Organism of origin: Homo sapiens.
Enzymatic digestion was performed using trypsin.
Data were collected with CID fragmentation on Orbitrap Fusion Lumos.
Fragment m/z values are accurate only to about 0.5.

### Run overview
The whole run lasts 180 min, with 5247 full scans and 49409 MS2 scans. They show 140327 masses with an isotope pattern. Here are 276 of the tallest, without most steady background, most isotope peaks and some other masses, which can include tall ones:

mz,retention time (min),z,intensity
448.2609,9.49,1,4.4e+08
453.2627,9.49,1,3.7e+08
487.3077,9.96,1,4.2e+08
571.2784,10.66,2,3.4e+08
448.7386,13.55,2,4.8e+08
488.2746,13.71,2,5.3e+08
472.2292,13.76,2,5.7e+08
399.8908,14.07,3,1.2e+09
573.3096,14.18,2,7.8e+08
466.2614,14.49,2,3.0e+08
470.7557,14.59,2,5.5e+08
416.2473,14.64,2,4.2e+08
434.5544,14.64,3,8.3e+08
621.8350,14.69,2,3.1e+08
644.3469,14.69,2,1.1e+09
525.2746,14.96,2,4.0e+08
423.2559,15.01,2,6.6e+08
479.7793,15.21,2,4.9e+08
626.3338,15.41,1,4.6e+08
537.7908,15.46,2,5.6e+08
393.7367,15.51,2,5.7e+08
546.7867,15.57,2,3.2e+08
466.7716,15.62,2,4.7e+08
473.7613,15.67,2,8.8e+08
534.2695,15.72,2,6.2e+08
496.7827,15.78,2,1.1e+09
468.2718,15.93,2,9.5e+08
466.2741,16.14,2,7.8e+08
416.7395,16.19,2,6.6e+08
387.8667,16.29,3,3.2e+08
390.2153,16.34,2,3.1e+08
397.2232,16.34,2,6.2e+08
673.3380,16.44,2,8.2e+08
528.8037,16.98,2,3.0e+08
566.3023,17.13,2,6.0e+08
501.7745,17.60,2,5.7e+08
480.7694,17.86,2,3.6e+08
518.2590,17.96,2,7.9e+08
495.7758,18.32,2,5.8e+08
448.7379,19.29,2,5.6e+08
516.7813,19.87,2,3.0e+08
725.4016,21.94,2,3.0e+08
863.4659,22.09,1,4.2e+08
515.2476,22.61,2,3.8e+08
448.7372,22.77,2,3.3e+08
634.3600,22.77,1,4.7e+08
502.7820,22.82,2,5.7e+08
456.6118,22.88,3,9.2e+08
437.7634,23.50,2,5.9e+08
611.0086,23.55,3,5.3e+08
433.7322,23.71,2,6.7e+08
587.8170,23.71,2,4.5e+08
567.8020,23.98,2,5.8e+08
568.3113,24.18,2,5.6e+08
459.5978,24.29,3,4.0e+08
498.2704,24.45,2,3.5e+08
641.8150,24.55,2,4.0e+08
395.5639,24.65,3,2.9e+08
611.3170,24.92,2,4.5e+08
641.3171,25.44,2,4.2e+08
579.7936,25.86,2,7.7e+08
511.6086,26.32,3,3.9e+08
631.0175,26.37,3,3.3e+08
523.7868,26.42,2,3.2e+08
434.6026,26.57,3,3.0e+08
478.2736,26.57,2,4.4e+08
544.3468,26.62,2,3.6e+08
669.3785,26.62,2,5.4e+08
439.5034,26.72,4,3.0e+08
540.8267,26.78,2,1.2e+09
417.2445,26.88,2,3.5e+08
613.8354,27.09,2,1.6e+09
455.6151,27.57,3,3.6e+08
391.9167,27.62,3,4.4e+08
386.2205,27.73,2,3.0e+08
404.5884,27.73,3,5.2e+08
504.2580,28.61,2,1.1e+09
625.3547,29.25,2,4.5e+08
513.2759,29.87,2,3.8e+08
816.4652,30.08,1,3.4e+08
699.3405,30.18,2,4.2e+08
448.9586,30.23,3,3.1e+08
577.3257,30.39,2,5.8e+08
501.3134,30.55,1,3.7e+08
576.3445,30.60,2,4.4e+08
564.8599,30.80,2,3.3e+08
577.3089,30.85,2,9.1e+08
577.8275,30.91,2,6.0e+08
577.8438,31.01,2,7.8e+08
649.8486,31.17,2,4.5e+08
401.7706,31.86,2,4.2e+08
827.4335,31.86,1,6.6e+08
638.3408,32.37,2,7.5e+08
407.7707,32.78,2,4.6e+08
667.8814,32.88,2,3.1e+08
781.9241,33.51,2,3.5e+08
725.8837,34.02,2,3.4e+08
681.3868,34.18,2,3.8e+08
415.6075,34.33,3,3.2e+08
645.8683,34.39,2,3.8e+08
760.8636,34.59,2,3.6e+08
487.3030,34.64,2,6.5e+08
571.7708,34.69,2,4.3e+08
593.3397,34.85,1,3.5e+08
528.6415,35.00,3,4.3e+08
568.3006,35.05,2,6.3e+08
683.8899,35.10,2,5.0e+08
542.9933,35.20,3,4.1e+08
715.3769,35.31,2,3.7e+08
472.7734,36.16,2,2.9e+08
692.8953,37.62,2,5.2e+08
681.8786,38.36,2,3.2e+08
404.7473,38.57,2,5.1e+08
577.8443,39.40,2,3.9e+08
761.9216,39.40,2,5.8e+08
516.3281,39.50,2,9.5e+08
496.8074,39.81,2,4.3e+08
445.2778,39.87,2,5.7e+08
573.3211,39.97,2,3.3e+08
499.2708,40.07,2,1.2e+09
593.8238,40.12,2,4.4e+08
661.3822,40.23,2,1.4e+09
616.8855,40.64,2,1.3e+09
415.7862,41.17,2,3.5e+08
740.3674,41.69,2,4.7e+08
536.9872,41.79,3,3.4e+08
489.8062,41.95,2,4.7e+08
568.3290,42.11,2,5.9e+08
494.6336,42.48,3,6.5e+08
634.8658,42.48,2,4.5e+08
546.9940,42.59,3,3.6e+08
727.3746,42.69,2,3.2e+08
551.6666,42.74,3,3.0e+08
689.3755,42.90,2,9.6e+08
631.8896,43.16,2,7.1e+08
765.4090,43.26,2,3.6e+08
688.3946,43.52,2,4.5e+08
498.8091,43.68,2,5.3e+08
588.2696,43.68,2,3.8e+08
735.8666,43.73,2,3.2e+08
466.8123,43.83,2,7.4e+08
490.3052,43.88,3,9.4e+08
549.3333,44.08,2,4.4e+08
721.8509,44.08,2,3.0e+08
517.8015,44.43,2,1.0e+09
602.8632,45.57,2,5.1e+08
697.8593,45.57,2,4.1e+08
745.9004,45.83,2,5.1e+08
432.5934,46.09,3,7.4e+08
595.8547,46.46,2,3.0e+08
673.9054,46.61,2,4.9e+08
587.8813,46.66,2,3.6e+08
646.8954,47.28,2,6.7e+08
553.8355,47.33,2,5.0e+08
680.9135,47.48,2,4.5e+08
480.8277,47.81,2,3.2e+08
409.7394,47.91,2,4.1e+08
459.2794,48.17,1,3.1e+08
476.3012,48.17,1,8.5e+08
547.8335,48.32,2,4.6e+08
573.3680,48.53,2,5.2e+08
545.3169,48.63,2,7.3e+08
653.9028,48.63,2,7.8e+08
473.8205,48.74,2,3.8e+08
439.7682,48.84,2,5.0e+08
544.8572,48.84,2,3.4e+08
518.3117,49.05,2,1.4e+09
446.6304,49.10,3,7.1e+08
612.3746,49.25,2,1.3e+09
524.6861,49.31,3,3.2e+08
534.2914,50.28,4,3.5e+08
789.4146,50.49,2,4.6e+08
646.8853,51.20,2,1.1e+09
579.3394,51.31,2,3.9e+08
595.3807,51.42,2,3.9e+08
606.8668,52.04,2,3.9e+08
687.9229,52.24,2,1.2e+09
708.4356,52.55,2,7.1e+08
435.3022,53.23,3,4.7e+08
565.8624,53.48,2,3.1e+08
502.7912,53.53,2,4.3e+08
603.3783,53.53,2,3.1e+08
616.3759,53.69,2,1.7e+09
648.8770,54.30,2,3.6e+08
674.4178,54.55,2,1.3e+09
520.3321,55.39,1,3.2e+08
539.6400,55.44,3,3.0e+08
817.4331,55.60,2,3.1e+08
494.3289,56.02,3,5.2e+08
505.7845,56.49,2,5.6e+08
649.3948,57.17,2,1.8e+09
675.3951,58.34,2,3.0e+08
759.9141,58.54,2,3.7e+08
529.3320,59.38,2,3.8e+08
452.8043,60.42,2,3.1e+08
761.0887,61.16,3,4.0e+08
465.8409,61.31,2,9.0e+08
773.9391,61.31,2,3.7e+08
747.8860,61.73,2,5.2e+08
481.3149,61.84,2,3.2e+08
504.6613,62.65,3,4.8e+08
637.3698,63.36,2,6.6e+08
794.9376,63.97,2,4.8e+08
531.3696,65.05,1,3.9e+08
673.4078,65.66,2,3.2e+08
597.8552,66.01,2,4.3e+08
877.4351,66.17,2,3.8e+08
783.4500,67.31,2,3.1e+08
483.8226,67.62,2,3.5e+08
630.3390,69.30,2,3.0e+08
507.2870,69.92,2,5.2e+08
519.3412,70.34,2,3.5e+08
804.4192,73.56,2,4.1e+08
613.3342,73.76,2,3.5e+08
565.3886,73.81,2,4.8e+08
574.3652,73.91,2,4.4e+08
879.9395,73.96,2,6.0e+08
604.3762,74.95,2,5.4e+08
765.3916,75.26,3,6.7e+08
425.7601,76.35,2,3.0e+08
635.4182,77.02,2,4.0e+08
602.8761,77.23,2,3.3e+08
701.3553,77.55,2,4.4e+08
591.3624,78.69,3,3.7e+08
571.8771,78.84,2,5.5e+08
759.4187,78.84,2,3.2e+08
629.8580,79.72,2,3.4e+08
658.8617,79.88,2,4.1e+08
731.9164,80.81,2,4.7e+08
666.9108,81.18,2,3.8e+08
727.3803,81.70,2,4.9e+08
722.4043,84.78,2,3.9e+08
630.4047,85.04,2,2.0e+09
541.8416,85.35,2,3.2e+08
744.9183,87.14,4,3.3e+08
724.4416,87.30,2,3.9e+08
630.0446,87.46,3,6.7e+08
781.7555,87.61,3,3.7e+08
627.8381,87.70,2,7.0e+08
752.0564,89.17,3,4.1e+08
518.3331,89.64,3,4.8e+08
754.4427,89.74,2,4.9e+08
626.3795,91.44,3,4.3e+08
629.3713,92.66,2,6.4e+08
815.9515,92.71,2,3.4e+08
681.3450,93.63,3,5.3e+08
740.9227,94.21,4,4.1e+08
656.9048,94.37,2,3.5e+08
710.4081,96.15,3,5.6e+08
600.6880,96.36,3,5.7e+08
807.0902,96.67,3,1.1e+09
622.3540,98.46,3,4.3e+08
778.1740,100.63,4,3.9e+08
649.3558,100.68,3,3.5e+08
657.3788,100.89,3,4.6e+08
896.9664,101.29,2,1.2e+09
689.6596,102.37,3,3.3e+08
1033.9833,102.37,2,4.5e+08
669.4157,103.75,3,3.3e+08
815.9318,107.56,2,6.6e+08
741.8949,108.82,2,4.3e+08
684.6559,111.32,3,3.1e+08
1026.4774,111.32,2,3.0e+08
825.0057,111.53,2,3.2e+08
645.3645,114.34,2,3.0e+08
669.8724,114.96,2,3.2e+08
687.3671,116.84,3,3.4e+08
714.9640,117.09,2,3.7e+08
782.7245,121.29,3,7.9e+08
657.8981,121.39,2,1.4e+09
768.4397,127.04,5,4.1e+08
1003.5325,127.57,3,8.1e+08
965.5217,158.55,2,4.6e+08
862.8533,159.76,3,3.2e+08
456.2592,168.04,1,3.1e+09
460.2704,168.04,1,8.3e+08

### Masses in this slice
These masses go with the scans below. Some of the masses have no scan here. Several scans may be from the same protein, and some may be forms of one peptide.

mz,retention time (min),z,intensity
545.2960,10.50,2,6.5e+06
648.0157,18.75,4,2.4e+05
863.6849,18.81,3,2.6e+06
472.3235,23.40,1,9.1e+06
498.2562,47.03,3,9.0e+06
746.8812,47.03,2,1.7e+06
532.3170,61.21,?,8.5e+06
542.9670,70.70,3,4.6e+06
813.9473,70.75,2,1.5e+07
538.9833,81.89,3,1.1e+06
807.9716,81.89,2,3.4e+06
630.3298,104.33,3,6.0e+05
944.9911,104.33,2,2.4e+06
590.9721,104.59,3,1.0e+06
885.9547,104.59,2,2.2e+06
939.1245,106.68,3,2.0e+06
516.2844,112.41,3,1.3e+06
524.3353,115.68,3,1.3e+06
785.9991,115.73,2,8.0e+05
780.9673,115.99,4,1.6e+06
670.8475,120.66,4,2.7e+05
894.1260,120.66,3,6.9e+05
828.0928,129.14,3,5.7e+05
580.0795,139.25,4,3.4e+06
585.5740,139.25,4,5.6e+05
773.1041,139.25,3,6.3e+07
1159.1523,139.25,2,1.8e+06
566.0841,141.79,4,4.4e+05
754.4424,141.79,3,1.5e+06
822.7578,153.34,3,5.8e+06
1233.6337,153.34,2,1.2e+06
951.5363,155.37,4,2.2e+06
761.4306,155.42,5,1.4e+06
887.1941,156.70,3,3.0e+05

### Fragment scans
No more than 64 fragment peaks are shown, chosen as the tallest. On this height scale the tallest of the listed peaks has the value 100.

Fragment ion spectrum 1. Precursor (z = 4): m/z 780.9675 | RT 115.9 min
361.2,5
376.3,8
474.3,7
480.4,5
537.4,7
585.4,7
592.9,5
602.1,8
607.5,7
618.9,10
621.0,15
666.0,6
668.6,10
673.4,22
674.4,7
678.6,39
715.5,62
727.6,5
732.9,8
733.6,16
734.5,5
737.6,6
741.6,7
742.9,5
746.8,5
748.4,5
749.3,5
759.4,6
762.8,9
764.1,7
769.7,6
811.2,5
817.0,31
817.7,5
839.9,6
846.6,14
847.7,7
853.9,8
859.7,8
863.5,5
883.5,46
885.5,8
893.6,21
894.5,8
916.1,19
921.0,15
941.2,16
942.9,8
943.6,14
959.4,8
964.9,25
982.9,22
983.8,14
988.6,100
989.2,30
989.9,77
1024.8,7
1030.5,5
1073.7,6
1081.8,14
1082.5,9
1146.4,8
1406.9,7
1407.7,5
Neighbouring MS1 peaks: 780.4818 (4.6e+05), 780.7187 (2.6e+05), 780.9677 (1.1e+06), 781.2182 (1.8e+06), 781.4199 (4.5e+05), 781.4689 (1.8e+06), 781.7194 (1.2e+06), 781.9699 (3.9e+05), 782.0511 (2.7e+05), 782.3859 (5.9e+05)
First choice: (+229.16)-MLAQPLK(+229.16)DSDVEVYNIIK(+229.16)K(+229.16)
Posterior probability: 99%
Annotated peaks:
* 376.3 = y1
* 733.6 = y2
* 846.6 = y3
* 480.4 = y4 2+
* 1073.7 = y5
* 537.4 = y5 2+
* 618.9 = y6 2+
* 668.6 = y7 2+
* 941.2 = y12 2+
* 817.0 = y15 3+
* 859.7 = y16 3+
* 921.0 = y18 3+
* 361.2 = b1
* 474.3 = b2
* 673.4 = b4
* 621.0 = b7 2+
* 678.6 = b8 2+
* 893.6 = b12 2+
* 942.9 = b13 2+
* 1024.8 = b14 2+
* 1081.8 = b15 2+
* 916.1 = b18 3+
* 715.5 = y2-H2O
* 883.5 = b6 or y11 2+
* 674.4 = b4 M+1
* 734.5 = y2 M+1
* 847.7 = y3 M+1

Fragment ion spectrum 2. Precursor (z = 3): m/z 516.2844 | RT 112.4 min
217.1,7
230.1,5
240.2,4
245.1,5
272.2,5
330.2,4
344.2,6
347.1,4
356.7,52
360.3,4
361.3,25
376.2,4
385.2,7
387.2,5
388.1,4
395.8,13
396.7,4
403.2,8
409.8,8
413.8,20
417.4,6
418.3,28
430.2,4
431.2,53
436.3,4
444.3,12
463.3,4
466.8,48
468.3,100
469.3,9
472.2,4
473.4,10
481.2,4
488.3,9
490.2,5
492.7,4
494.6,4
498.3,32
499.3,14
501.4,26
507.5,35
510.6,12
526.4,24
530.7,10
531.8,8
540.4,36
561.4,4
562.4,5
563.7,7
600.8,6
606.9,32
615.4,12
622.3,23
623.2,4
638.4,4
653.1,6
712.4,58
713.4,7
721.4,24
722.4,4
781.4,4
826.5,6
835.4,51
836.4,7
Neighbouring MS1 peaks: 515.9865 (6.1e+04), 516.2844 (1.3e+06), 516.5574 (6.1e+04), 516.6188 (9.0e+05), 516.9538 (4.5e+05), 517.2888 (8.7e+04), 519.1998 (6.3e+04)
First choice: (+229.16)-FMNVNPFPVPR
Posterior probability: 99%
Annotated peaks:
* 272.2 = y2
* 468.3 = y4
* 615.4 = y5
* 712.4 = y6
* 356.7 = y6 2+
* 826.5 = y7
* 413.8 = y7 2+
* 463.3 = y8 2+
* 622.3 = b3
* 721.4 = b4
* 361.3 = b4 2+
* 835.4 = b5
* 418.3 = b5 2+
* 466.8 = b6 2+
* 540.4 = b7 2+
* 638.4 = b9 2+
* 510.6 = prec-H2O 3+
* 469.3 = y4 M+1
* 623.2 = b3 M+1
* 713.4 = y6 M+1
* 722.4 = b4 M+1
* 836.4 = b5 M+1

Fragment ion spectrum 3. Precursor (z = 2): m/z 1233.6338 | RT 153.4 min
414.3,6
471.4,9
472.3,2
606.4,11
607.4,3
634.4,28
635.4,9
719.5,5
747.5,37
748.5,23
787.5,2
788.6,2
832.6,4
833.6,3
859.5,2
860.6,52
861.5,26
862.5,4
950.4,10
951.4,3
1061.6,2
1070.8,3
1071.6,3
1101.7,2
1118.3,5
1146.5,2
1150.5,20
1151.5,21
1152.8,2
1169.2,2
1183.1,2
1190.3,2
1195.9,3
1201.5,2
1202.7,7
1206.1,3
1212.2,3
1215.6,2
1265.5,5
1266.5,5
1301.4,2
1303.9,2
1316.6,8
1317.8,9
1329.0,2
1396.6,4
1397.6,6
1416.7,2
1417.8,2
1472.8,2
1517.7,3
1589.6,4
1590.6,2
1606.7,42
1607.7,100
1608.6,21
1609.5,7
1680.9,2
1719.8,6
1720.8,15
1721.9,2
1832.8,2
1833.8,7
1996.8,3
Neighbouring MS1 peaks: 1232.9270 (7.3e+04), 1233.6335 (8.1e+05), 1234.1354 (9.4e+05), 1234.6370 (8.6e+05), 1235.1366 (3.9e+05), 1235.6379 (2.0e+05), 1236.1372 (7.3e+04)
First choice: (+229.16)-AIGYLIPLMDAEYANYYTR
Posterior probability: 99%
Annotated peaks:
* 787.5 = y6
* 950.4 = y7
* 1150.5 = y9
* 1265.5 = y10
* 1396.6 = y11
* 1606.7 = y13
* 1719.8 = y14
* 1832.8 = y15
* 414.3 = b2
* 471.4 = b3
* 634.4 = b4
* 747.5 = b5
* 860.6 = b6
* 1070.8 = b8
* 1316.6 = b10
* 1061.6 = y8-H2O
* 1589.6 = y13-NH3
* 606.4 = a4
* 719.5 = a5
* 832.6 = a6
* 472.3 = b3 M+1
* 635.4 = b4 M+1
* 748.5 = b5 M+1
* 861.5 = b6 M+1
* 951.4 = y7 M+1
* 1071.6 = b8 M+1
* 1266.5 = y10 M+1
* 1590.6 = y13-NH3 M+1

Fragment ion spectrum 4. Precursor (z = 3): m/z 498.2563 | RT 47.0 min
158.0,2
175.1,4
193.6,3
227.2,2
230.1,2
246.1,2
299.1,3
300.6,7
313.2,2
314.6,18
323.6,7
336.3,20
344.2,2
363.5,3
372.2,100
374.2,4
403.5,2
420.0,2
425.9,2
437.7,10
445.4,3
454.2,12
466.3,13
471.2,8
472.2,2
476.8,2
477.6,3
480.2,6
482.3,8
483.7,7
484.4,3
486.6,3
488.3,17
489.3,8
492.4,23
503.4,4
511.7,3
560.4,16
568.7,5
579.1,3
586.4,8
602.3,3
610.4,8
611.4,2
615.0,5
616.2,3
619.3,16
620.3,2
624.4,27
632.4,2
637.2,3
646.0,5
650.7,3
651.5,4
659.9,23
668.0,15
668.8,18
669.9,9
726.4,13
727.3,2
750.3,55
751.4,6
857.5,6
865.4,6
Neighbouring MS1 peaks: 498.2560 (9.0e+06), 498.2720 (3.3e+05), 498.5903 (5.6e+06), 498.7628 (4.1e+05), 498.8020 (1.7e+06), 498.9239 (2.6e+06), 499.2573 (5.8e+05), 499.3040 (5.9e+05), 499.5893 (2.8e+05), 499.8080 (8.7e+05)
First choice: (+229.16)-RIEDMMNQAR
Posterior probability: 99%
Annotated peaks:
* 175.1 = y1
* 246.1 = y2
* 374.2 = y3
* 488.3 = y4
* 619.3 = y5
* 750.3 = y6
* 865.4 = y7
* 314.6 = b3 2+
* 372.2 = b4 2+
* 437.7 = b5 2+
* 503.4 = b6 2+
* 560.4 = b7 2+
* 624.4 = b8 2+
* 659.9 = b9 2+
* 482.3 = b2-NH3
* 610.4 = b3-H2O
* 726.4 = b4-NH3
* 471.2 = y4-NH3 or a2
* 492.4 = prec-H2O 3+
* 620.3 = y5 M+1
* 727.3 = b4-NH3 M+1
* 751.4 = y6 M+1

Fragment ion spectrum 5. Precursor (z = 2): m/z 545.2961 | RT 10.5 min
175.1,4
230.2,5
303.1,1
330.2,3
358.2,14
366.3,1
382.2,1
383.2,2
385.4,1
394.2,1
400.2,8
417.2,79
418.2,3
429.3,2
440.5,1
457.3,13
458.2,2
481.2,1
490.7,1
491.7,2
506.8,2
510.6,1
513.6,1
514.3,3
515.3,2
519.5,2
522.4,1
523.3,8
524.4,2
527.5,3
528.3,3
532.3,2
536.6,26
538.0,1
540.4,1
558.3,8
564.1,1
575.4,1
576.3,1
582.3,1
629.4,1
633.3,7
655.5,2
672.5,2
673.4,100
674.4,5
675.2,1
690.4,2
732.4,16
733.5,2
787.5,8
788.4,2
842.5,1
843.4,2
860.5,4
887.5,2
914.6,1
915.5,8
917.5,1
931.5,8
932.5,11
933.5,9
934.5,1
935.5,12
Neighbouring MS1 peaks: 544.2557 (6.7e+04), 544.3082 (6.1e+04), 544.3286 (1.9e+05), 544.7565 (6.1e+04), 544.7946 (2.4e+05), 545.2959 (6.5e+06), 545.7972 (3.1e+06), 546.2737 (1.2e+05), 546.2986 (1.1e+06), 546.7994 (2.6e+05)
First choice: (+229.16)-QVTDNQR
Posterior probability: 99%
Annotated peaks:
* 175.1 = y1
* 417.2 = y3
* 633.3 = y5
* 732.4 = y6
* 358.2 = b1
* 457.3 = b2
* 558.3 = b3
* 673.4 = b4
* 787.5 = b5
* 915.5 = b6
* 400.2 = y3-NH3
* 514.3 = y4-H2O
* 330.2 = a1
* 536.6 = prec-H2O 2+
* 418.2 = y3 M+1
* 458.2 = b2 M+1
* 674.4 = b4 M+1
* 733.5 = y6 M+1
* 788.4 = b5 M+1

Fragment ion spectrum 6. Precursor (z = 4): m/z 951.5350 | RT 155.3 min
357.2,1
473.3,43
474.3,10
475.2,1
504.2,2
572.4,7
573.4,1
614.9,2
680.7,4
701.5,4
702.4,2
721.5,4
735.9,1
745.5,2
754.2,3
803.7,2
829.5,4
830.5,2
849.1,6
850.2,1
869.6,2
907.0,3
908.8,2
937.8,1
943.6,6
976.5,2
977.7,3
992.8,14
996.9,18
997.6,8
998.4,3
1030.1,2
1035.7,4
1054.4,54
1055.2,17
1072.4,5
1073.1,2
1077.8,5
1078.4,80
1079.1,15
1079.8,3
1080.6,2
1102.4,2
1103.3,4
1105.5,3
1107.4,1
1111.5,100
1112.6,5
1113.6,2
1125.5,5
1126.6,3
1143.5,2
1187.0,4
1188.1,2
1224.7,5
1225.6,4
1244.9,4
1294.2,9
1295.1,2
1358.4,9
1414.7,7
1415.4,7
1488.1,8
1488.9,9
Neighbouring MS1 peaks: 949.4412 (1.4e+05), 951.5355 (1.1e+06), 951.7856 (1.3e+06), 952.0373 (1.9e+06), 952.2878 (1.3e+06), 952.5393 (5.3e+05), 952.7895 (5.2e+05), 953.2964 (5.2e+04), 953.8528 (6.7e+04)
First choice: (+229.16)-LDPTFASATLLFQK(+229.16)DPPADVQLFQEVPK(+229.16)
Posterior probability: 90%
Annotated peaks:
* 473.3 = y2
* 572.4 = y3
* 701.5 = y4
* 829.5 = y5
* 976.5 = y6
* 849.1 = y13 2+
* 996.9 = b14 2+
* 1054.4 = b15 2+
* 1187.0 = b18 2+
* 1294.2 = b20 2+
* 1488.1 = b23 2+
* 943.6 = b7-H2O
* 1488.9 = b12-H2O
* 474.3 = y2 M+1
* 573.4 = y3 M+1
* 702.4 = y4 M+1
* 830.5 = y5 M+1

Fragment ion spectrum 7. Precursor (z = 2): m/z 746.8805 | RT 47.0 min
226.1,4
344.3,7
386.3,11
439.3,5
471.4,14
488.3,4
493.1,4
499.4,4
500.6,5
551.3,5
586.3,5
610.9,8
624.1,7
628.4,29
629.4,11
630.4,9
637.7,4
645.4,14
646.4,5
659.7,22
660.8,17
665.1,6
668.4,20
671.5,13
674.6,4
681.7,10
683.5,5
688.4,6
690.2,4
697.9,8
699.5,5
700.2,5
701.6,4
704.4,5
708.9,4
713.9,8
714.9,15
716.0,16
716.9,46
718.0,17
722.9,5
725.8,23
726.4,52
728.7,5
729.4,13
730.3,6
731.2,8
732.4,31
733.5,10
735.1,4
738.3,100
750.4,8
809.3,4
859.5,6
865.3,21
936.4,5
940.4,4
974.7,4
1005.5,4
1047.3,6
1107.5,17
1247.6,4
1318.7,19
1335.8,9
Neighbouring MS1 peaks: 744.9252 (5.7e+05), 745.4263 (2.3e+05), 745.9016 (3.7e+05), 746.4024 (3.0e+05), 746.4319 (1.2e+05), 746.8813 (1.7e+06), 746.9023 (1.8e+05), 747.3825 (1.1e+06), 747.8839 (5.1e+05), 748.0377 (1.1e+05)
The same neutral mass as scan 4, at another charge and at about the same time. Shared peaks include scan 4's y4, y6 and y7.
First choice: (+229.16)-RIEDMMNQAR
Posterior probability: 99%
Annotated peaks:
* 488.3 = y4
* 750.4 = y6
* 865.3 = y7
* 1107.5 = y9
* 386.3 = b1
* 499.4 = b2
* 628.4 = b3
* 1005.5 = b6
* 1247.6 = b8
* 1318.7 = b9
* 726.4 = b4-NH3
* 471.4 = a2
* 738.3 = prec-H2O 2+
* 629.4 = b3 M+1

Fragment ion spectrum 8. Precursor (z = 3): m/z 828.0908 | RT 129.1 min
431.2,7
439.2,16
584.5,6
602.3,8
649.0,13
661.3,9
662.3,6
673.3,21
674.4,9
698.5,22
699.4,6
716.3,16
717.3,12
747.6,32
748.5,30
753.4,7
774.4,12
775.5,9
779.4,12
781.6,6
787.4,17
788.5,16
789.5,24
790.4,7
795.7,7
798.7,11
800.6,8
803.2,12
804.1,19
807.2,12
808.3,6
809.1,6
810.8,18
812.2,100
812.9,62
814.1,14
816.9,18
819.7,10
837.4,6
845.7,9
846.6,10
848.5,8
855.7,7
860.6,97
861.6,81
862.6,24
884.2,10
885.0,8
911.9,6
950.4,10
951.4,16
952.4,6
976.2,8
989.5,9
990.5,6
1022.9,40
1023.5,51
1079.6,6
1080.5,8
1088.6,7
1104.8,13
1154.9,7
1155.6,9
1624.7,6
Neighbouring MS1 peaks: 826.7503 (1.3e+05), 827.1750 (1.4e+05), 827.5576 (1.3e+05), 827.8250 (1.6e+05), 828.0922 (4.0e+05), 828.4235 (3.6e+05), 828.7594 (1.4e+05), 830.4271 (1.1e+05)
Against scan 3, this peptide measures about 16.00 Da heavier. Shared peaks include that scan's b5, b6, y6 and y7.
First choice: (+229.16)-AIGYLIPLM(+15.99)DAEYANYYTR
Posterior probability: 90%
Annotated peaks:
* 439.2 = y3
* 602.3 = y4
* 716.3 = y5
* 787.4 = y6
* 950.4 = y7
* 1079.6 = y8
* 812.2 = y13 2+
* 747.6 = b5
* 860.6 = b6
* 848.5 = b13 2+
* 884.2 = b14 2+
* 1022.9 = b16 2+
* 1154.9 = b18 2+

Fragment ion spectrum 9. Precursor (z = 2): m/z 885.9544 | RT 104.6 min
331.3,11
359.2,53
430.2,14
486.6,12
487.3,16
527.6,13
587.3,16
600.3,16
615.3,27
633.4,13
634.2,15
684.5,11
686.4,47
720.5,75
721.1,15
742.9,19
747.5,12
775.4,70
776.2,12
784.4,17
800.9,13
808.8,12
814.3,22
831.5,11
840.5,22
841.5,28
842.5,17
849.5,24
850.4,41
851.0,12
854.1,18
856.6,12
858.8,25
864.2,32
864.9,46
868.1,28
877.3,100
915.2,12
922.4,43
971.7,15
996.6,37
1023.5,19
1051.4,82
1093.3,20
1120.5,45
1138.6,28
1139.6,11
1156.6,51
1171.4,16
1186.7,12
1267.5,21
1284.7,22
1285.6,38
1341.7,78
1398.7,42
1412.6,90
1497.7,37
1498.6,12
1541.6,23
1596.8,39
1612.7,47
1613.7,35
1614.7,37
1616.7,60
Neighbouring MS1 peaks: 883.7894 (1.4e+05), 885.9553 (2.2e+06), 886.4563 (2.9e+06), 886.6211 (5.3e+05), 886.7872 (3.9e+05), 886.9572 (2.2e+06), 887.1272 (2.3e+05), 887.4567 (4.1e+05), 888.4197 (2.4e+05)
First choice: (+229.16)-EAGQC(+57.02)FESFLVVR
Posterior probability: 99%
Annotated peaks:
* 633.4 = y5
* 720.5 = y6
* 849.5 = y7
* 996.6 = y8
* 1156.6 = y9
* 1284.7 = y10
* 1341.7 = y11
* 1412.6 = y12
* 359.2 = b1
* 430.2 = b2
* 487.3 = b3
* 615.3 = b4
* 775.4 = b5
* 922.4 = b6
* 1051.4 = b7
* 1285.6 = b9
* 1398.7 = b10
* 1497.7 = b11
* 1596.8 = b12
* 831.5 = y7-H2O
* 1120.5 = b8-H2O
* 1267.5 = b9-H2O
* 331.3 = a1
* 587.3 = a4
* 1023.5 = a7
* 1138.6 = b8 or y9-H2O
* 877.3 = prec-H2O 2+
* 776.2 = b5 M+1
* 1498.6 = b11 M+1

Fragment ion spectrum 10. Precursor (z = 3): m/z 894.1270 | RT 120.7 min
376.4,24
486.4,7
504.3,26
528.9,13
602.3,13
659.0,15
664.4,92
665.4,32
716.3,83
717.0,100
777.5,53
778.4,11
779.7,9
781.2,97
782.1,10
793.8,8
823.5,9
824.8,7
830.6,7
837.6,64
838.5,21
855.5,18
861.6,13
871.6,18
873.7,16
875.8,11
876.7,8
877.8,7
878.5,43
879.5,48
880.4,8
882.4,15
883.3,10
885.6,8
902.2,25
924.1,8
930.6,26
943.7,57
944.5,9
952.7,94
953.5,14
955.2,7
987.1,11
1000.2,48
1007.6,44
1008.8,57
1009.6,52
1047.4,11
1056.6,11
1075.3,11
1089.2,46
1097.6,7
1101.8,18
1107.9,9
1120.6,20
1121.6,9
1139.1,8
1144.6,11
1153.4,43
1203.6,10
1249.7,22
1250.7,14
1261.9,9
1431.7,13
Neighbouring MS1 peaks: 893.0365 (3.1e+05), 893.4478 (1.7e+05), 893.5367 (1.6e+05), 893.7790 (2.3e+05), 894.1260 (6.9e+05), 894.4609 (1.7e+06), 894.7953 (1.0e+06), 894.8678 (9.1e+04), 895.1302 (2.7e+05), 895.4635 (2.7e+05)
First choice: (+229.16)-RYYGGTEFIDELETLC(+57.02)QK(+229.16)
Posterior probability: 99%
Annotated peaks:
* 376.4 = y1
* 504.3 = y2
* 664.4 = y3
* 777.5 = y4
* 878.5 = y5
* 1007.6 = y6
* 1120.6 = y7
* 1249.7 = y8
* 1056.6 = b7
* 528.9 = b7 2+
* 1203.6 = b8
* 602.3 = b8 2+
* 659.0 = b9 2+
* 1431.7 = b10
* 716.3 = b10 2+
* 781.2 = b11 2+
* 837.6 = b12 2+
* 902.2 = b13 2+
* 952.7 = b14 2+
* 1008.8 = b15 2+
* 1089.2 = b16 2+
* 1153.4 = b17 2+
* 486.4 = y2-H2O
* 1139.1 = y17-H2O 2+
* 943.7 = b14-H2O 2+
* 1000.2 = b15-H2O 2+
* 665.4 = y3 M+1
* 778.4 = y4 M+1
* 1121.6 = y7 M+1
* 1250.7 = y8 M+1

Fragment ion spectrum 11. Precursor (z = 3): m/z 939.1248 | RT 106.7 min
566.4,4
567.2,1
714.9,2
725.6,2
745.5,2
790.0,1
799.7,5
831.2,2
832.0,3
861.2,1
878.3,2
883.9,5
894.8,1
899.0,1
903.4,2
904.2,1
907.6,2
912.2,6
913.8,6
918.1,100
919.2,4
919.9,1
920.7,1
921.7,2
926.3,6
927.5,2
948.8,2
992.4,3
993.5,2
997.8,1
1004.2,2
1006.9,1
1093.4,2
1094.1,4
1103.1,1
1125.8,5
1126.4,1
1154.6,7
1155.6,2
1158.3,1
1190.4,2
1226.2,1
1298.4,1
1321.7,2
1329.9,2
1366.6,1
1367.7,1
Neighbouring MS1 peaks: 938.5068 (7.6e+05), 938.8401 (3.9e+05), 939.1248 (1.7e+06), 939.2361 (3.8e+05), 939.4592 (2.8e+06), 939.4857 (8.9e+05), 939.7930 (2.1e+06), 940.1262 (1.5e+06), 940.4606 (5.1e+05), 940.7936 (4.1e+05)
First choice: (+229.16)-AAGLATM(+15.99)ISTMRPDIDNMDEYVR
Posterior probability: 70%
Runners-up: (+229.16)-AAGLATMISTM(+15.99)RPDIDNMDEYVR, 5%
Same sequence; the site is what is uncertain.
Annotated peaks, assuming the first:
* 566.4 = y4
* 926.3 = y7
* 1154.6 = y9
* 921.7 = y15 2+
* 1125.8 = b19 2+
* 1190.4 = b20 2+
* 567.2 = y4 M+1
* 927.5 = y7 M+1
* 1155.6 = y9 M+1

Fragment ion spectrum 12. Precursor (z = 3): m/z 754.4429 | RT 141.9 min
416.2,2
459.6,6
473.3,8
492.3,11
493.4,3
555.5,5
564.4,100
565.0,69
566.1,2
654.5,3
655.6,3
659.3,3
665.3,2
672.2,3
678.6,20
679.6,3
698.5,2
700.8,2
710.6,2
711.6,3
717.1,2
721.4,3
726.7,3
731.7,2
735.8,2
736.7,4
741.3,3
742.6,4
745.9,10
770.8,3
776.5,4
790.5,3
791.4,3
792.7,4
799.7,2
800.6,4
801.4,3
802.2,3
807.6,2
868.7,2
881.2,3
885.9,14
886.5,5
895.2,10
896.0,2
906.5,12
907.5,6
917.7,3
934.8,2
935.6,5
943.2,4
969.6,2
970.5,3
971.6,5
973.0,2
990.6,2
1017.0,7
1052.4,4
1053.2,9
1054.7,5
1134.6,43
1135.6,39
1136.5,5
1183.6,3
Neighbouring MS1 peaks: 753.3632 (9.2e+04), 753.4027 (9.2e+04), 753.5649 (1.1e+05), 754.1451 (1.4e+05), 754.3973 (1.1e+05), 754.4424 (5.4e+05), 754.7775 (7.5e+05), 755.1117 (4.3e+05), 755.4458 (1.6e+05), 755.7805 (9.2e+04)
First choice: (+229.16)-FDWLDLDPLSK(+229.16)PK(+229.16)
Posterior probability: 99%
Annotated peaks:
* 473.3 = y2
* 917.7 = y4
* 564.4 = y6 2+
* 678.6 = y8 2+
* 792.7 = y10 2+
* 885.9 = y11 2+
* 492.3 = b2
* 791.4 = b4
* 906.5 = b5
* 1134.6 = b7
* 895.2 = b11 2+
* 493.4 = b2 M+1
* 907.5 = b5 M+1
* 1135.6 = b7 M+1

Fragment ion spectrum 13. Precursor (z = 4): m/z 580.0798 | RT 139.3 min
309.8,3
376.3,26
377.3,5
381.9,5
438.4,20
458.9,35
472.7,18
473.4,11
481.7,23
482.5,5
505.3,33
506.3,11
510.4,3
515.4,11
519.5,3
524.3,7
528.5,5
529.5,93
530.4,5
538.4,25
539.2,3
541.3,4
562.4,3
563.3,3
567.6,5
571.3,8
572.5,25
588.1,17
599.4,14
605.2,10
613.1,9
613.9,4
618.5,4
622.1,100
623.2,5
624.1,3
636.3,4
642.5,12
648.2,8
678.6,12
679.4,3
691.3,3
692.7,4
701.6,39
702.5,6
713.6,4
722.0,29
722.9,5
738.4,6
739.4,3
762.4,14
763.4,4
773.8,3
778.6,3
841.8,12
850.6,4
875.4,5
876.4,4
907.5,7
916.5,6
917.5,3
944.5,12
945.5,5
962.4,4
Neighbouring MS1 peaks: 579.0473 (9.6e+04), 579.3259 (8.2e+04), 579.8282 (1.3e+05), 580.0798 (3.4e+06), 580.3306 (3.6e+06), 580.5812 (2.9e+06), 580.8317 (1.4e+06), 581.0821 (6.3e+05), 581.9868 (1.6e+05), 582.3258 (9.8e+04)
First choice: (+229.16)-C(+57.02)PFGALSIVNLPSNLEK(+229.16)
Posterior probability: 99%
Annotated peaks:
* 376.3 = y1
* 505.3 = y2
* 618.5 = y3
* 916.5 = y6
* 458.9 = y6 2+
* 515.4 = y7 2+
* 572.5 = y8 2+
* 622.1 = y9 2+
* 678.6 = y10 2+
* 722.0 = y11 2+
* 778.6 = y12 2+
* 691.3 = b4
* 762.4 = b5
* 875.4 = b6
* 438.4 = b6 2+
* 538.4 = b8 2+
* 588.1 = b9 2+
* 701.6 = b11 2+
* 944.5 = b7-H2O
* 529.5 = b8-H2O 2+
* 377.3 = y1 M+1
* 506.3 = y2 M+1
* 763.4 = b5 M+1
* 876.4 = b6 M+1
* 917.5 = y6 M+1
* 945.5 = b7-H2O M+1

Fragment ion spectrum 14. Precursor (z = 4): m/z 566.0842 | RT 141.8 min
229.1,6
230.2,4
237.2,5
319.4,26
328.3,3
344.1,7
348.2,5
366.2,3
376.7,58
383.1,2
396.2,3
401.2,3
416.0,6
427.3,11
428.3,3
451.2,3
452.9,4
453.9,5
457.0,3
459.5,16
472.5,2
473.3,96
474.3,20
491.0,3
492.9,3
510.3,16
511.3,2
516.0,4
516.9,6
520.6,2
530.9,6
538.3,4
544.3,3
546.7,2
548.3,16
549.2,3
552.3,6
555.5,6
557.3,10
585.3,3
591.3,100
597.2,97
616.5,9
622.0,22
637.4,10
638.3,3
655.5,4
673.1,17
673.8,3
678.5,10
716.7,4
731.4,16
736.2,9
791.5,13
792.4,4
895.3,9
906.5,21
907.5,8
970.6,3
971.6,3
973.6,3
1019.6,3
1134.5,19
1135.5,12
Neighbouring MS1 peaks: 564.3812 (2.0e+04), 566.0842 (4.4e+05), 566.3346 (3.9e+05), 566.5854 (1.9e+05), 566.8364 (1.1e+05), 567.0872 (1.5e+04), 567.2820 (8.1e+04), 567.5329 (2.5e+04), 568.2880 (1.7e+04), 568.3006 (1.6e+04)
Same neutral mass as scan 12, in a different charge state and at about the same time. The peaks in common include that scan's b4, b5, b7, b11 2+ and y2.
First choice: (+229.16)-FDWLDLDPLSK(+229.16)PK(+229.16)
Posterior probability: 99%
Annotated peaks:
* 473.3 = y2
* 237.2 = y2 2+
* 416.0 = y3 2+
* 459.5 = y4 2+
* 516.0 = y5 2+
* 376.7 = y6 3+
* 622.0 = y7 2+
* 736.2 = y9 2+
* 791.5 = b4
* 906.5 = b5
* 1019.6 = b6
* 510.3 = b6 2+
* 1134.5 = b7
* 616.5 = b8 2+
* 673.1 = b9 2+
* 895.3 = b11 2+
* 678.5 = y8 2+ or b3
* 907.5 = b5 M+1
* 1135.5 = b7 M+1

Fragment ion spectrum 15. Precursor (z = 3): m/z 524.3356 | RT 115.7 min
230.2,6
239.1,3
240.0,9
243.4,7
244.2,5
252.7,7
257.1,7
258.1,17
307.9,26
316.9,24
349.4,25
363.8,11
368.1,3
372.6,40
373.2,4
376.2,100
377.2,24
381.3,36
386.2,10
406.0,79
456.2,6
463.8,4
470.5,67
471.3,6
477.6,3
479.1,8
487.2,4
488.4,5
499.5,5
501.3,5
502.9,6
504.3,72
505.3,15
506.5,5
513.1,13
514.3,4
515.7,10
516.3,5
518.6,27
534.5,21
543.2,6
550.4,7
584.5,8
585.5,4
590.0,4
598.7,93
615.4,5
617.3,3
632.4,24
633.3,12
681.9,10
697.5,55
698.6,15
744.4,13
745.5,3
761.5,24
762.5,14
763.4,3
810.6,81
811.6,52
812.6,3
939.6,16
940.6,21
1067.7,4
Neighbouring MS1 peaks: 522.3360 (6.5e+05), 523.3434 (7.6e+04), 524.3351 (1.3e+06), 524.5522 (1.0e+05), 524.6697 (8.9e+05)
First choice: (+229.16)-LLQLIEQQK(+229.16)
Posterior probability: 99%
Annotated peaks:
* 376.2 = y1
* 504.3 = y2
* 252.7 = y2 2+
* 632.4 = y3
* 316.9 = y3 2+
* 761.5 = y4
* 381.3 = y4 2+
* 456.2 = b2
* 584.5 = b3
* 697.5 = b4
* 349.4 = b4 2+
* 810.6 = b5
* 406.0 = b5 2+
* 939.6 = b6
* 470.5 = b6 2+
* 1067.7 = b7
* 534.5 = b7 2+
* 598.7 = b8 2+
* 744.4 = y4-NH3
* 518.6 = prec-H2O 3+
* 377.2 = y1 M+1
* 505.3 = y2 M+1
* 633.3 = y3 M+1
* 698.6 = b4 M+1
* 745.5 = y4-NH3 M+1
* 762.5 = y4 M+1
* 811.6 = b5 M+1

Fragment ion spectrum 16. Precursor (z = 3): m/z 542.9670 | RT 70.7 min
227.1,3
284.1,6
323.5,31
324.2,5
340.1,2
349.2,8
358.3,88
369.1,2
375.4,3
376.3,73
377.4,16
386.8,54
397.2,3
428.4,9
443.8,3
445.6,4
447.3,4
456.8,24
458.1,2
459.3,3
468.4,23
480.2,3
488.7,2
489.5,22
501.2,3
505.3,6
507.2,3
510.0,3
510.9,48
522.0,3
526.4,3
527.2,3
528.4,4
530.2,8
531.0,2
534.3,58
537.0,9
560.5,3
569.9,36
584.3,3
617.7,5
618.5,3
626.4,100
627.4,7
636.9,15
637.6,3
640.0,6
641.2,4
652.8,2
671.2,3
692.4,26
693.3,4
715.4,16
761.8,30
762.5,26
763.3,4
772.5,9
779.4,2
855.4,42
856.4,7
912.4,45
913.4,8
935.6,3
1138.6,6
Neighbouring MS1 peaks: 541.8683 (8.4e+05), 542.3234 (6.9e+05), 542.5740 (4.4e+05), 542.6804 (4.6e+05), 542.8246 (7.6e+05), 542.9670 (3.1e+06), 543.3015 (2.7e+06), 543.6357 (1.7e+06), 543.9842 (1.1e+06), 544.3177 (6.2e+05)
First choice: (+229.16)-NNSFYGPELK(+229.16)
Posterior probability: 99%
Annotated peaks:
* 376.3 = y1
* 489.5 = y2
* 715.4 = y4
* 772.5 = y5
* 386.8 = y5 2+
* 935.6 = y6
* 468.4 = y6 2+
* 692.4 = b4
* 855.4 = b5
* 428.4 = b5 2+
* 912.4 = b6
* 456.8 = b6 2+
* 505.3 = b7 2+
* 1138.6 = b8
* 569.9 = b8 2+
* 626.4 = b9 2+
* 358.3 = y1-H2O or y4 2+
* 537.0 = prec-H2O 3+
* 377.4 = y1 M+1
* 693.3 = b4 M+1
* 856.4 = b5 M+1
* 913.4 = b6 M+1

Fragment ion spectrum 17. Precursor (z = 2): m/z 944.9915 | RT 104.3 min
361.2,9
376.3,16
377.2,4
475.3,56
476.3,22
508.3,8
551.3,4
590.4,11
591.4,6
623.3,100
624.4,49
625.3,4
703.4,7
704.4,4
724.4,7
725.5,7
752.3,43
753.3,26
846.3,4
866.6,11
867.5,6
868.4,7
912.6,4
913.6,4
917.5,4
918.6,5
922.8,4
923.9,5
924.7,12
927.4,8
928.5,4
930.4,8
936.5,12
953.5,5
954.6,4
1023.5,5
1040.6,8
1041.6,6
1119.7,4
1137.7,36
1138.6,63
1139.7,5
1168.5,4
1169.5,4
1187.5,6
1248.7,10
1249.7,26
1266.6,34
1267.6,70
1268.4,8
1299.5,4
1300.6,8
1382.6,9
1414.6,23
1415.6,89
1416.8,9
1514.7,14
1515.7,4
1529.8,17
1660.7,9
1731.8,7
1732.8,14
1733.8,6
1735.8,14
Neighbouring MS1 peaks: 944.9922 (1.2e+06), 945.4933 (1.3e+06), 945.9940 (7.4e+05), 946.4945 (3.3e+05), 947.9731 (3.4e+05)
First choice: (+229.16)-MFDEPSSYLDVK(+229.16)
Posterior probability: 99%
Annotated peaks:
* 376.3 = y1
* 475.3 = y2
* 590.4 = y3
* 703.4 = y4
* 866.6 = y5
* 953.5 = y6
* 1040.6 = y7
* 1137.7 = y8
* 1266.6 = y9
* 361.2 = b1
* 508.3 = b2
* 623.3 = b3
* 752.3 = b4
* 1299.5 = b9
* 1414.6 = b10
* 1119.7 = y8-H2O
* 1248.7 = y9-H2O
* 1249.7 = y9-NH3
* 918.6 = b6-H2O
* 1168.5 = b8-H2O
* 1169.5 = b8-NH3
* 724.4 = a4
* 377.2 = y1 M+1
* 476.3 = y2 M+1
* 591.4 = y3 M+1
* 624.4 = b3 M+1
* 704.4 = y4 M+1
* 753.3 = b4 M+1
* 867.5 = y5 M+1
* 1041.6 = y7 M+1

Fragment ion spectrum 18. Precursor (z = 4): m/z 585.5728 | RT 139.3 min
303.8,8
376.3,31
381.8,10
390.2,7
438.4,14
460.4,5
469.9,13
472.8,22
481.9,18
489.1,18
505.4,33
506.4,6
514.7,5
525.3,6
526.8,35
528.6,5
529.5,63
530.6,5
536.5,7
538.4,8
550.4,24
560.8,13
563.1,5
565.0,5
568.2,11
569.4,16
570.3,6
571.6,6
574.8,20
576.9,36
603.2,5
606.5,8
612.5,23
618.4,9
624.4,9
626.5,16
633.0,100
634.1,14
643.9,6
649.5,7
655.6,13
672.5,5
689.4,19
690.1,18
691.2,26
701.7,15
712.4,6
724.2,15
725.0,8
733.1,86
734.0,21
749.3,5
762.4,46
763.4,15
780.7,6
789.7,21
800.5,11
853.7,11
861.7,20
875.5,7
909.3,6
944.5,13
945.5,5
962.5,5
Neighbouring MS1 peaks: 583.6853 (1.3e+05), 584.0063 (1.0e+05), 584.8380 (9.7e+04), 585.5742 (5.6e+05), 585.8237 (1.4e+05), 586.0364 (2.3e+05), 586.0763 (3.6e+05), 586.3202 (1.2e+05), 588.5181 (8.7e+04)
First choice: none found

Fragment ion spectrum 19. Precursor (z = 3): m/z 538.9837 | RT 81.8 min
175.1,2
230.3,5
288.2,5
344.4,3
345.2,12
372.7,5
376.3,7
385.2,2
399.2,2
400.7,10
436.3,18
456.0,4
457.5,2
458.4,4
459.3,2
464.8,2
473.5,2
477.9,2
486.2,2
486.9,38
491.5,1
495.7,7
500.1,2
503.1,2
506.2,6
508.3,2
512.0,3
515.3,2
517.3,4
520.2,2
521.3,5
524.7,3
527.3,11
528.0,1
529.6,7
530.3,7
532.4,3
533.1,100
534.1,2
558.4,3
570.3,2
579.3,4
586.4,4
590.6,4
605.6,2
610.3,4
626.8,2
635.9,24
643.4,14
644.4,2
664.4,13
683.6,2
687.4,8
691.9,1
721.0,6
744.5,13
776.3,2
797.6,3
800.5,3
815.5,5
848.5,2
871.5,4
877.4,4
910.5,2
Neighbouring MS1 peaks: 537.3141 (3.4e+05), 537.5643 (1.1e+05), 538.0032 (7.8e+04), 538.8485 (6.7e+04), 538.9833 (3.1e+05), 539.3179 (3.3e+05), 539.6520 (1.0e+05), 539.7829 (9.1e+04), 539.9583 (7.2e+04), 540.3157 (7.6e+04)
First choice: (+229.16)-TQVELATGQLGLR
Posterior probability: 99%
Annotated peaks:
* 288.2 = y2
* 345.2 = y3
* 458.4 = y4
* 586.4 = y5
* 643.4 = y6
* 744.5 = y7
* 372.7 = y7 2+
* 815.5 = y8
* 558.4 = b3
* 687.4 = b4
* 800.5 = b5
* 400.7 = b5 2+
* 871.5 = b6
* 436.3 = b6 2+
* 486.9 = b7 2+
* 635.9 = b10 2+
* 664.4 = b11 2+
* 721.0 = b12 2+
* 530.3 = a3
* 533.1 = prec-H2O 3+
* 644.4 = y6 M+1

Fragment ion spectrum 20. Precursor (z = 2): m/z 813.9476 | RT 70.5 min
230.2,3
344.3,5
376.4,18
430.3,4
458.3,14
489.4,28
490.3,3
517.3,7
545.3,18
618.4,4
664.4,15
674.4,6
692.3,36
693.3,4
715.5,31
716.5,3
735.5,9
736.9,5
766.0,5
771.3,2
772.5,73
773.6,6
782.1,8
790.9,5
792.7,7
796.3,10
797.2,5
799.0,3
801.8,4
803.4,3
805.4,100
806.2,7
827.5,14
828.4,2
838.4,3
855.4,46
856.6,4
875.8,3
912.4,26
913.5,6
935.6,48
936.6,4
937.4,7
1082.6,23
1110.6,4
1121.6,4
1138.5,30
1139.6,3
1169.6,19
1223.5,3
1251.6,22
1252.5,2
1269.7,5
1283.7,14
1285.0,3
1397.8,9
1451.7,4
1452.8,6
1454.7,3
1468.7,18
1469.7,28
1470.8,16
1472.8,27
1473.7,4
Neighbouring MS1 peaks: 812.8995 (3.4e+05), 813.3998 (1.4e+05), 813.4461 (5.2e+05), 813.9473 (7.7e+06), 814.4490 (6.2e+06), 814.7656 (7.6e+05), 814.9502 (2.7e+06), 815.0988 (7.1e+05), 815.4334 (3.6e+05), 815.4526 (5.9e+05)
The same neutral mass as scan 16, in a different charge state and at about the same time. The peaks in common include scan 16's b5, b6, b8, y1, y2, y4, y5 and y6.
First choice: (+229.16)-NNSFYGPELK(+229.16)
Posterior probability: 99%
Annotated peaks:
* 376.4 = y1
* 489.4 = y2
* 618.4 = y3
* 715.5 = y4
* 772.5 = y5
* 935.6 = y6
* 1082.6 = y7
* 1169.6 = y8
* 1283.7 = y9
* 344.3 = b1
* 458.3 = b2
* 545.3 = b3
* 692.3 = b4
* 855.4 = b5
* 912.4 = b6
* 1138.5 = b8
* 1251.6 = b9
* 674.4 = b4-H2O
* 838.4 = b5-NH3
* 1121.6 = b8-NH3
* 430.3 = a2
* 517.3 = a3
* 664.4 = a4
* 827.5 = a5
* 1110.6 = a8
* 805.4 = prec-H2O 2+
* 490.3 = y2 M+1
* 693.3 = b4 M+1
* 716.5 = y4 M+1
* 773.6 = y5 M+1
* 856.6 = b5 M+1
* 913.5 = b6 M+1
* 936.6 = y6 M+1
* 1139.6 = b8 M+1
* 1252.5 = b9 M+1

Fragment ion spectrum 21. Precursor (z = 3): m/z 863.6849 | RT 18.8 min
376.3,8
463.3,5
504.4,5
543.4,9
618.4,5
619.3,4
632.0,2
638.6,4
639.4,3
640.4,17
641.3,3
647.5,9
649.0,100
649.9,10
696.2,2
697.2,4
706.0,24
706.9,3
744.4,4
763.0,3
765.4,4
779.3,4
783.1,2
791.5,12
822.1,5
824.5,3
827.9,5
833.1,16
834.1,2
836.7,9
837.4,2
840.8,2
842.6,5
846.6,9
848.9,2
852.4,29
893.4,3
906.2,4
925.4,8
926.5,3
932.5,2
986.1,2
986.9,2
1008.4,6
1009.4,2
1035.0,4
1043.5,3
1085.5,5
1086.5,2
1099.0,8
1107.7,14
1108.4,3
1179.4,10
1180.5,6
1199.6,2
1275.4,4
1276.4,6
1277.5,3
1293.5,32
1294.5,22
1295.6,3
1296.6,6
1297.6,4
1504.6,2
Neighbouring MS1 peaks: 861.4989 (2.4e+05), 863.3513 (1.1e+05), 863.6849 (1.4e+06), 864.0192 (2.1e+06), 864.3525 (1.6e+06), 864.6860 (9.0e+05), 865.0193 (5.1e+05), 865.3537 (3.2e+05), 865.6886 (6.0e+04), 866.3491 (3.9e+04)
First choice: (+229.16)-DGGC(+57.02)C(+57.02)GGDGNNPNC(+57.02)C(+57.02)M(+15.99)NQK(+229.16)
Posterior probability: 99%
Annotated peaks:
* 376.3 = y1
* 504.4 = y2
* 618.4 = y3
* 765.4 = y4
* 925.4 = y5
* 463.3 = y5 2+
* 1085.5 = y6
* 543.4 = y6 2+
* 1199.6 = y7
* 1296.6 = y8
* 649.0 = y8 2+
* 706.0 = y9 2+
* 763.0 = y10 2+
* 791.5 = y11 2+
* 848.9 = y12 2+
* 906.2 = y14 2+
* 779.3 = b5
* 893.4 = b7
* 1008.4 = b8
* 1179.4 = b10
* 1293.5 = b11
* 647.5 = b11 2+
* 1504.6 = b13
* 833.1 = b14 2+
* 1043.5 = b17 2+
* 1107.7 = b18 2+
* 1276.4 = b11-NH3
* 926.5 = y5 M+1
* 1009.4 = b8 M+1
* 1086.5 = y6 M+1
* 1180.5 = b10 M+1
* 1277.5 = b11-NH3 M+1
* 1294.5 = b11 M+1
* 1297.6 = y8 M+1

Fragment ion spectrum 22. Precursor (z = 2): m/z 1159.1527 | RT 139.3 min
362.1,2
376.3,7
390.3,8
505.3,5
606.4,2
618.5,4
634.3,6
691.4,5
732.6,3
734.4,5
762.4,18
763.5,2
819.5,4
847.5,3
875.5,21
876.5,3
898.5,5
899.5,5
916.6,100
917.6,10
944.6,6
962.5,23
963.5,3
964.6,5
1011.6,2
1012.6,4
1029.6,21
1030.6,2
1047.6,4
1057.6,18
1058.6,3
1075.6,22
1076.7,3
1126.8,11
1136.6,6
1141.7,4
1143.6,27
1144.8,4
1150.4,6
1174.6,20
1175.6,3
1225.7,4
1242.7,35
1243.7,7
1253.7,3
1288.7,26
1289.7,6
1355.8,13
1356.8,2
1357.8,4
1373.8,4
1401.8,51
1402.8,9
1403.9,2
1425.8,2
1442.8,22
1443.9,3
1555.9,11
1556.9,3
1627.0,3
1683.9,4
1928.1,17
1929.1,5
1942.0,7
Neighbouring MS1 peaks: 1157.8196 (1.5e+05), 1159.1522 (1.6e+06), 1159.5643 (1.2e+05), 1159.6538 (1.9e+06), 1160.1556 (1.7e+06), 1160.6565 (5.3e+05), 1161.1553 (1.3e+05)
Same neutral mass as scan 13, at another charge and at about the same time. Recurring here: scan 13's b4, b5, b6, y1, y2, y3 and y6.
First choice: (+229.16)-C(+57.02)PFGALSIVNLPSNLEK(+229.16)
Posterior probability: 99%
Annotated peaks:
* 376.3 = y1
* 505.3 = y2
* 618.5 = y3
* 732.6 = y4
* 819.5 = y5
* 916.6 = y6
* 1029.6 = y7
* 1143.6 = y8
* 1242.7 = y9
* 1355.8 = y10
* 1442.8 = y11
* 1555.9 = y12
* 1627.0 = y13
* 1683.9 = y14
* 1928.1 = y16
* 964.6 = y16 2+
* 390.3 = b1
* 634.3 = b3
* 691.4 = b4
* 762.4 = b5
* 875.5 = b6
* 962.5 = b7
* 1075.6 = b8
* 1174.6 = b9
* 1288.7 = b10
* 1401.8 = b11
* 1942.0 = b16
* 898.5 = y6-H2O
* 1011.6 = y7-H2O
* 1012.6 = y7-NH3
* 1225.7 = y9-NH3
* 1425.8 = y11-NH3
* 944.6 = b7-H2O
* 1057.6 = b8-H2O
* 362.1 = a1
* 606.4 = a3
* 734.4 = a5
* 847.5 = a6
* 1047.6 = a8
* 1373.8 = a11
* 763.5 = b5 M+1
* 876.5 = b6 M+1
* 917.6 = y6 M+1
* 963.5 = b7 M+1
* 1030.6 = y7 M+1
* 1058.6 = b8-H2O M+1
* 1076.7 = b8 M+1
* 1144.8 = y8 M+1
* 1175.6 = b9 M+1
* 1243.7 = y9 M+1
* 1289.7 = b10 M+1
* 1356.8 = y10 M+1
* 1402.8 = b11 M+1
* 1443.9 = y11 M+1
* 1556.9 = y12 M+1
* 1929.1 = y16 M+1

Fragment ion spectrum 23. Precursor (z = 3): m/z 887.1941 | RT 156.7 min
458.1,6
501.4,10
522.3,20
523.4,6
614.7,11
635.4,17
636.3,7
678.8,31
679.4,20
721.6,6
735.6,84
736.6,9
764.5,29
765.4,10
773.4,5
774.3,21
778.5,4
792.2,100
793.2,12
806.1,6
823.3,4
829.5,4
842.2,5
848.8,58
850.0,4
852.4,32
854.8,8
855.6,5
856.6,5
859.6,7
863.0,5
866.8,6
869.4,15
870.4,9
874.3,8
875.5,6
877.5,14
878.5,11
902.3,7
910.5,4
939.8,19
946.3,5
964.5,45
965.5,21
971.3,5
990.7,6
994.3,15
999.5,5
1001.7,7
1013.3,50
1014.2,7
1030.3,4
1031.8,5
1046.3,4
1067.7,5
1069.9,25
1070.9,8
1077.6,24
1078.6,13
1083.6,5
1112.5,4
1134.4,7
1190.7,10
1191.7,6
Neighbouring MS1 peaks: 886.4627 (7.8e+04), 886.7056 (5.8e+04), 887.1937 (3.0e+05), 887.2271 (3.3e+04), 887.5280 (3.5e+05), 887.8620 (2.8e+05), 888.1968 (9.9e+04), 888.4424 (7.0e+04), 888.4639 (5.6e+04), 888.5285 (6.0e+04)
First choice: (+229.16)-K(+229.16)TLLSPEEILLSIEIPYSR
Posterior probability: 99%
Annotated peaks:
* 522.3 = y4
* 635.4 = y5
* 764.5 = y6
* 877.5 = y7
* 964.5 = y8
* 1077.6 = y9
* 1190.7 = y10
* 1001.7 = b5
* 501.4 = b5 2+
* 614.7 = b7 2+
* 678.8 = b8 2+
* 735.6 = b9 2+
* 792.2 = b10 2+
* 848.8 = b11 2+
* 1013.3 = b14 2+
* 1069.9 = b15 2+
* 859.6 = y7-H2O
* 939.8 = b13-H2O 2+
* 523.4 = y4 M+1
* 636.3 = y5 M+1
* 765.4 = y6 M+1
* 965.5 = y8 M+1
* 1078.6 = y9 M+1
* 1191.7 = y10 M+1

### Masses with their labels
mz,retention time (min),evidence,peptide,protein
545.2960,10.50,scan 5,(+229.16)-QVTDNQR,PIK3C2A
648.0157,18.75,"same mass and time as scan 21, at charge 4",(+229.16)-DGGC(+57.02)C(+57.02)GGDGNNPNC(+57.02)C(+57.02)M(+15.99)NQK(+229.16),XDH
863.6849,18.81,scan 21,(+229.16)-DGGC(+57.02)C(+57.02)GGDGNNPNC(+57.02)C(+57.02)M(+15.99)NQK(+229.16),XDH
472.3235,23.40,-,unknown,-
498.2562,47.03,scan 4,(+229.16)-RIEDMMNQAR,HIP1R
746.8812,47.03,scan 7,(+229.16)-RIEDMMNQAR,HIP1R
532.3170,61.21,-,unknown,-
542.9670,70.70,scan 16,(+229.16)-NNSFYGPELK(+229.16),XDH
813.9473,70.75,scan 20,(+229.16)-NNSFYGPELK(+229.16),XDH
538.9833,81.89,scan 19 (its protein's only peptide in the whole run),(+229.16)-TQVELATGQLGLR,DCAF11 (rests on one peptide)
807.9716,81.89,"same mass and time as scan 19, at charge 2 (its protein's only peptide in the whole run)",(+229.16)-TQVELATGQLGLR,DCAF11 (rests on one peptide)
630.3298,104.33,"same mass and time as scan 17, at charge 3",(+229.16)-MFDEPSSYLDVK(+229.16),ABCE1
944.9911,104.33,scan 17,(+229.16)-MFDEPSSYLDVK(+229.16),ABCE1
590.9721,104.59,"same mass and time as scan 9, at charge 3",(+229.16)-EAGQC(+57.02)FESFLVVR,MOV10
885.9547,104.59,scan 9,(+229.16)-EAGQC(+57.02)FESFLVVR,MOV10
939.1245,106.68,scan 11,(+229.16)-AAGLATM(+15.99)ISTMRPDIDNMDEYVR (uncertain),"SF3B1, if the peptide is right"
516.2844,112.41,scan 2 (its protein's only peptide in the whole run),(+229.16)-FMNVNPFPVPR,ECSIT (rests on one peptide)
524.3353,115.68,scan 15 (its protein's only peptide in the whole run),(+229.16)-LLQLIEQQK(+229.16),SPICE1 (rests on one peptide)
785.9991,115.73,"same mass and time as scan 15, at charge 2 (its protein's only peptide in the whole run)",(+229.16)-LLQLIEQQK(+229.16),SPICE1 (rests on one peptide)
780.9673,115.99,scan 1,(+229.16)-MLAQPLK(+229.16)DSDVEVYNIIK(+229.16)K(+229.16),SHMT1
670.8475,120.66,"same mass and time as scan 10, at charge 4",(+229.16)-RYYGGTEFIDELETLC(+57.02)QK(+229.16),SHMT1
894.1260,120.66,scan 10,(+229.16)-RYYGGTEFIDELETLC(+57.02)QK(+229.16),SHMT1
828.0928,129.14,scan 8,(+229.16)-AIGYLIPLM(+15.99)DAEYANYYTR,SF3B1
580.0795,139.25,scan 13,(+229.16)-C(+57.02)PFGALSIVNLPSNLEK(+229.16),ABCE1
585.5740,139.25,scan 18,unknown,-
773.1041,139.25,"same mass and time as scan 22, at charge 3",(+229.16)-C(+57.02)PFGALSIVNLPSNLEK(+229.16),ABCE1
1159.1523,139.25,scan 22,(+229.16)-C(+57.02)PFGALSIVNLPSNLEK(+229.16),ABCE1
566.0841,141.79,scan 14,(+229.16)-FDWLDLDPLSK(+229.16)PK(+229.16),PIK3C2A
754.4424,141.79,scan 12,(+229.16)-FDWLDLDPLSK(+229.16)PK(+229.16),PIK3C2A
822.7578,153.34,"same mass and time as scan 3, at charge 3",(+229.16)-AIGYLIPLMDAEYANYYTR,SF3B1
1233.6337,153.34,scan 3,(+229.16)-AIGYLIPLMDAEYANYYTR,SF3B1
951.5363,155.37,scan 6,(+229.16)-LDPTFASATLLFQK(+229.16)DPPADVQLFQEVPK(+229.16),XDH
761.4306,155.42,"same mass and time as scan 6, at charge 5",(+229.16)-LDPTFASATLLFQK(+229.16)DPPADVQLFQEVPK(+229.16),XDH
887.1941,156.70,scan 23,(+229.16)-K(+229.16)TLLSPEEILLSIEIPYSR,XDH

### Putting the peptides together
- Scans 1 and 10: 2 peptides of Serine hydroxymethyltransferase, cytosolic (SHMT1, P34896). These scans cover residues 21-39 and 81-98 of its 483 residues.
- Scans 5, 12 and 14: 2 peptides of Phosphatidylinositol 4-phosphate 3-kinase C2 domain-containing subunit alpha (PIK3C2A, O00443). These scans cover residues 47-53 and 268-280 of its 1686 residues.
- Scans 6, 16, 20, 21 and 23: 4 peptides of Xanthine dehydrogenase/oxidase (XDH, P47989). These scans cover residues 166-184, 395-413, 539-566 and 705-714 of its 1333 residues.
- Scans 13, 17 and 22: 2 peptides of ATP-binding cassette sub-family E member 1 (ABCE1, P61221). These scans cover residues 65-81 and 239-250 of its 599 residues.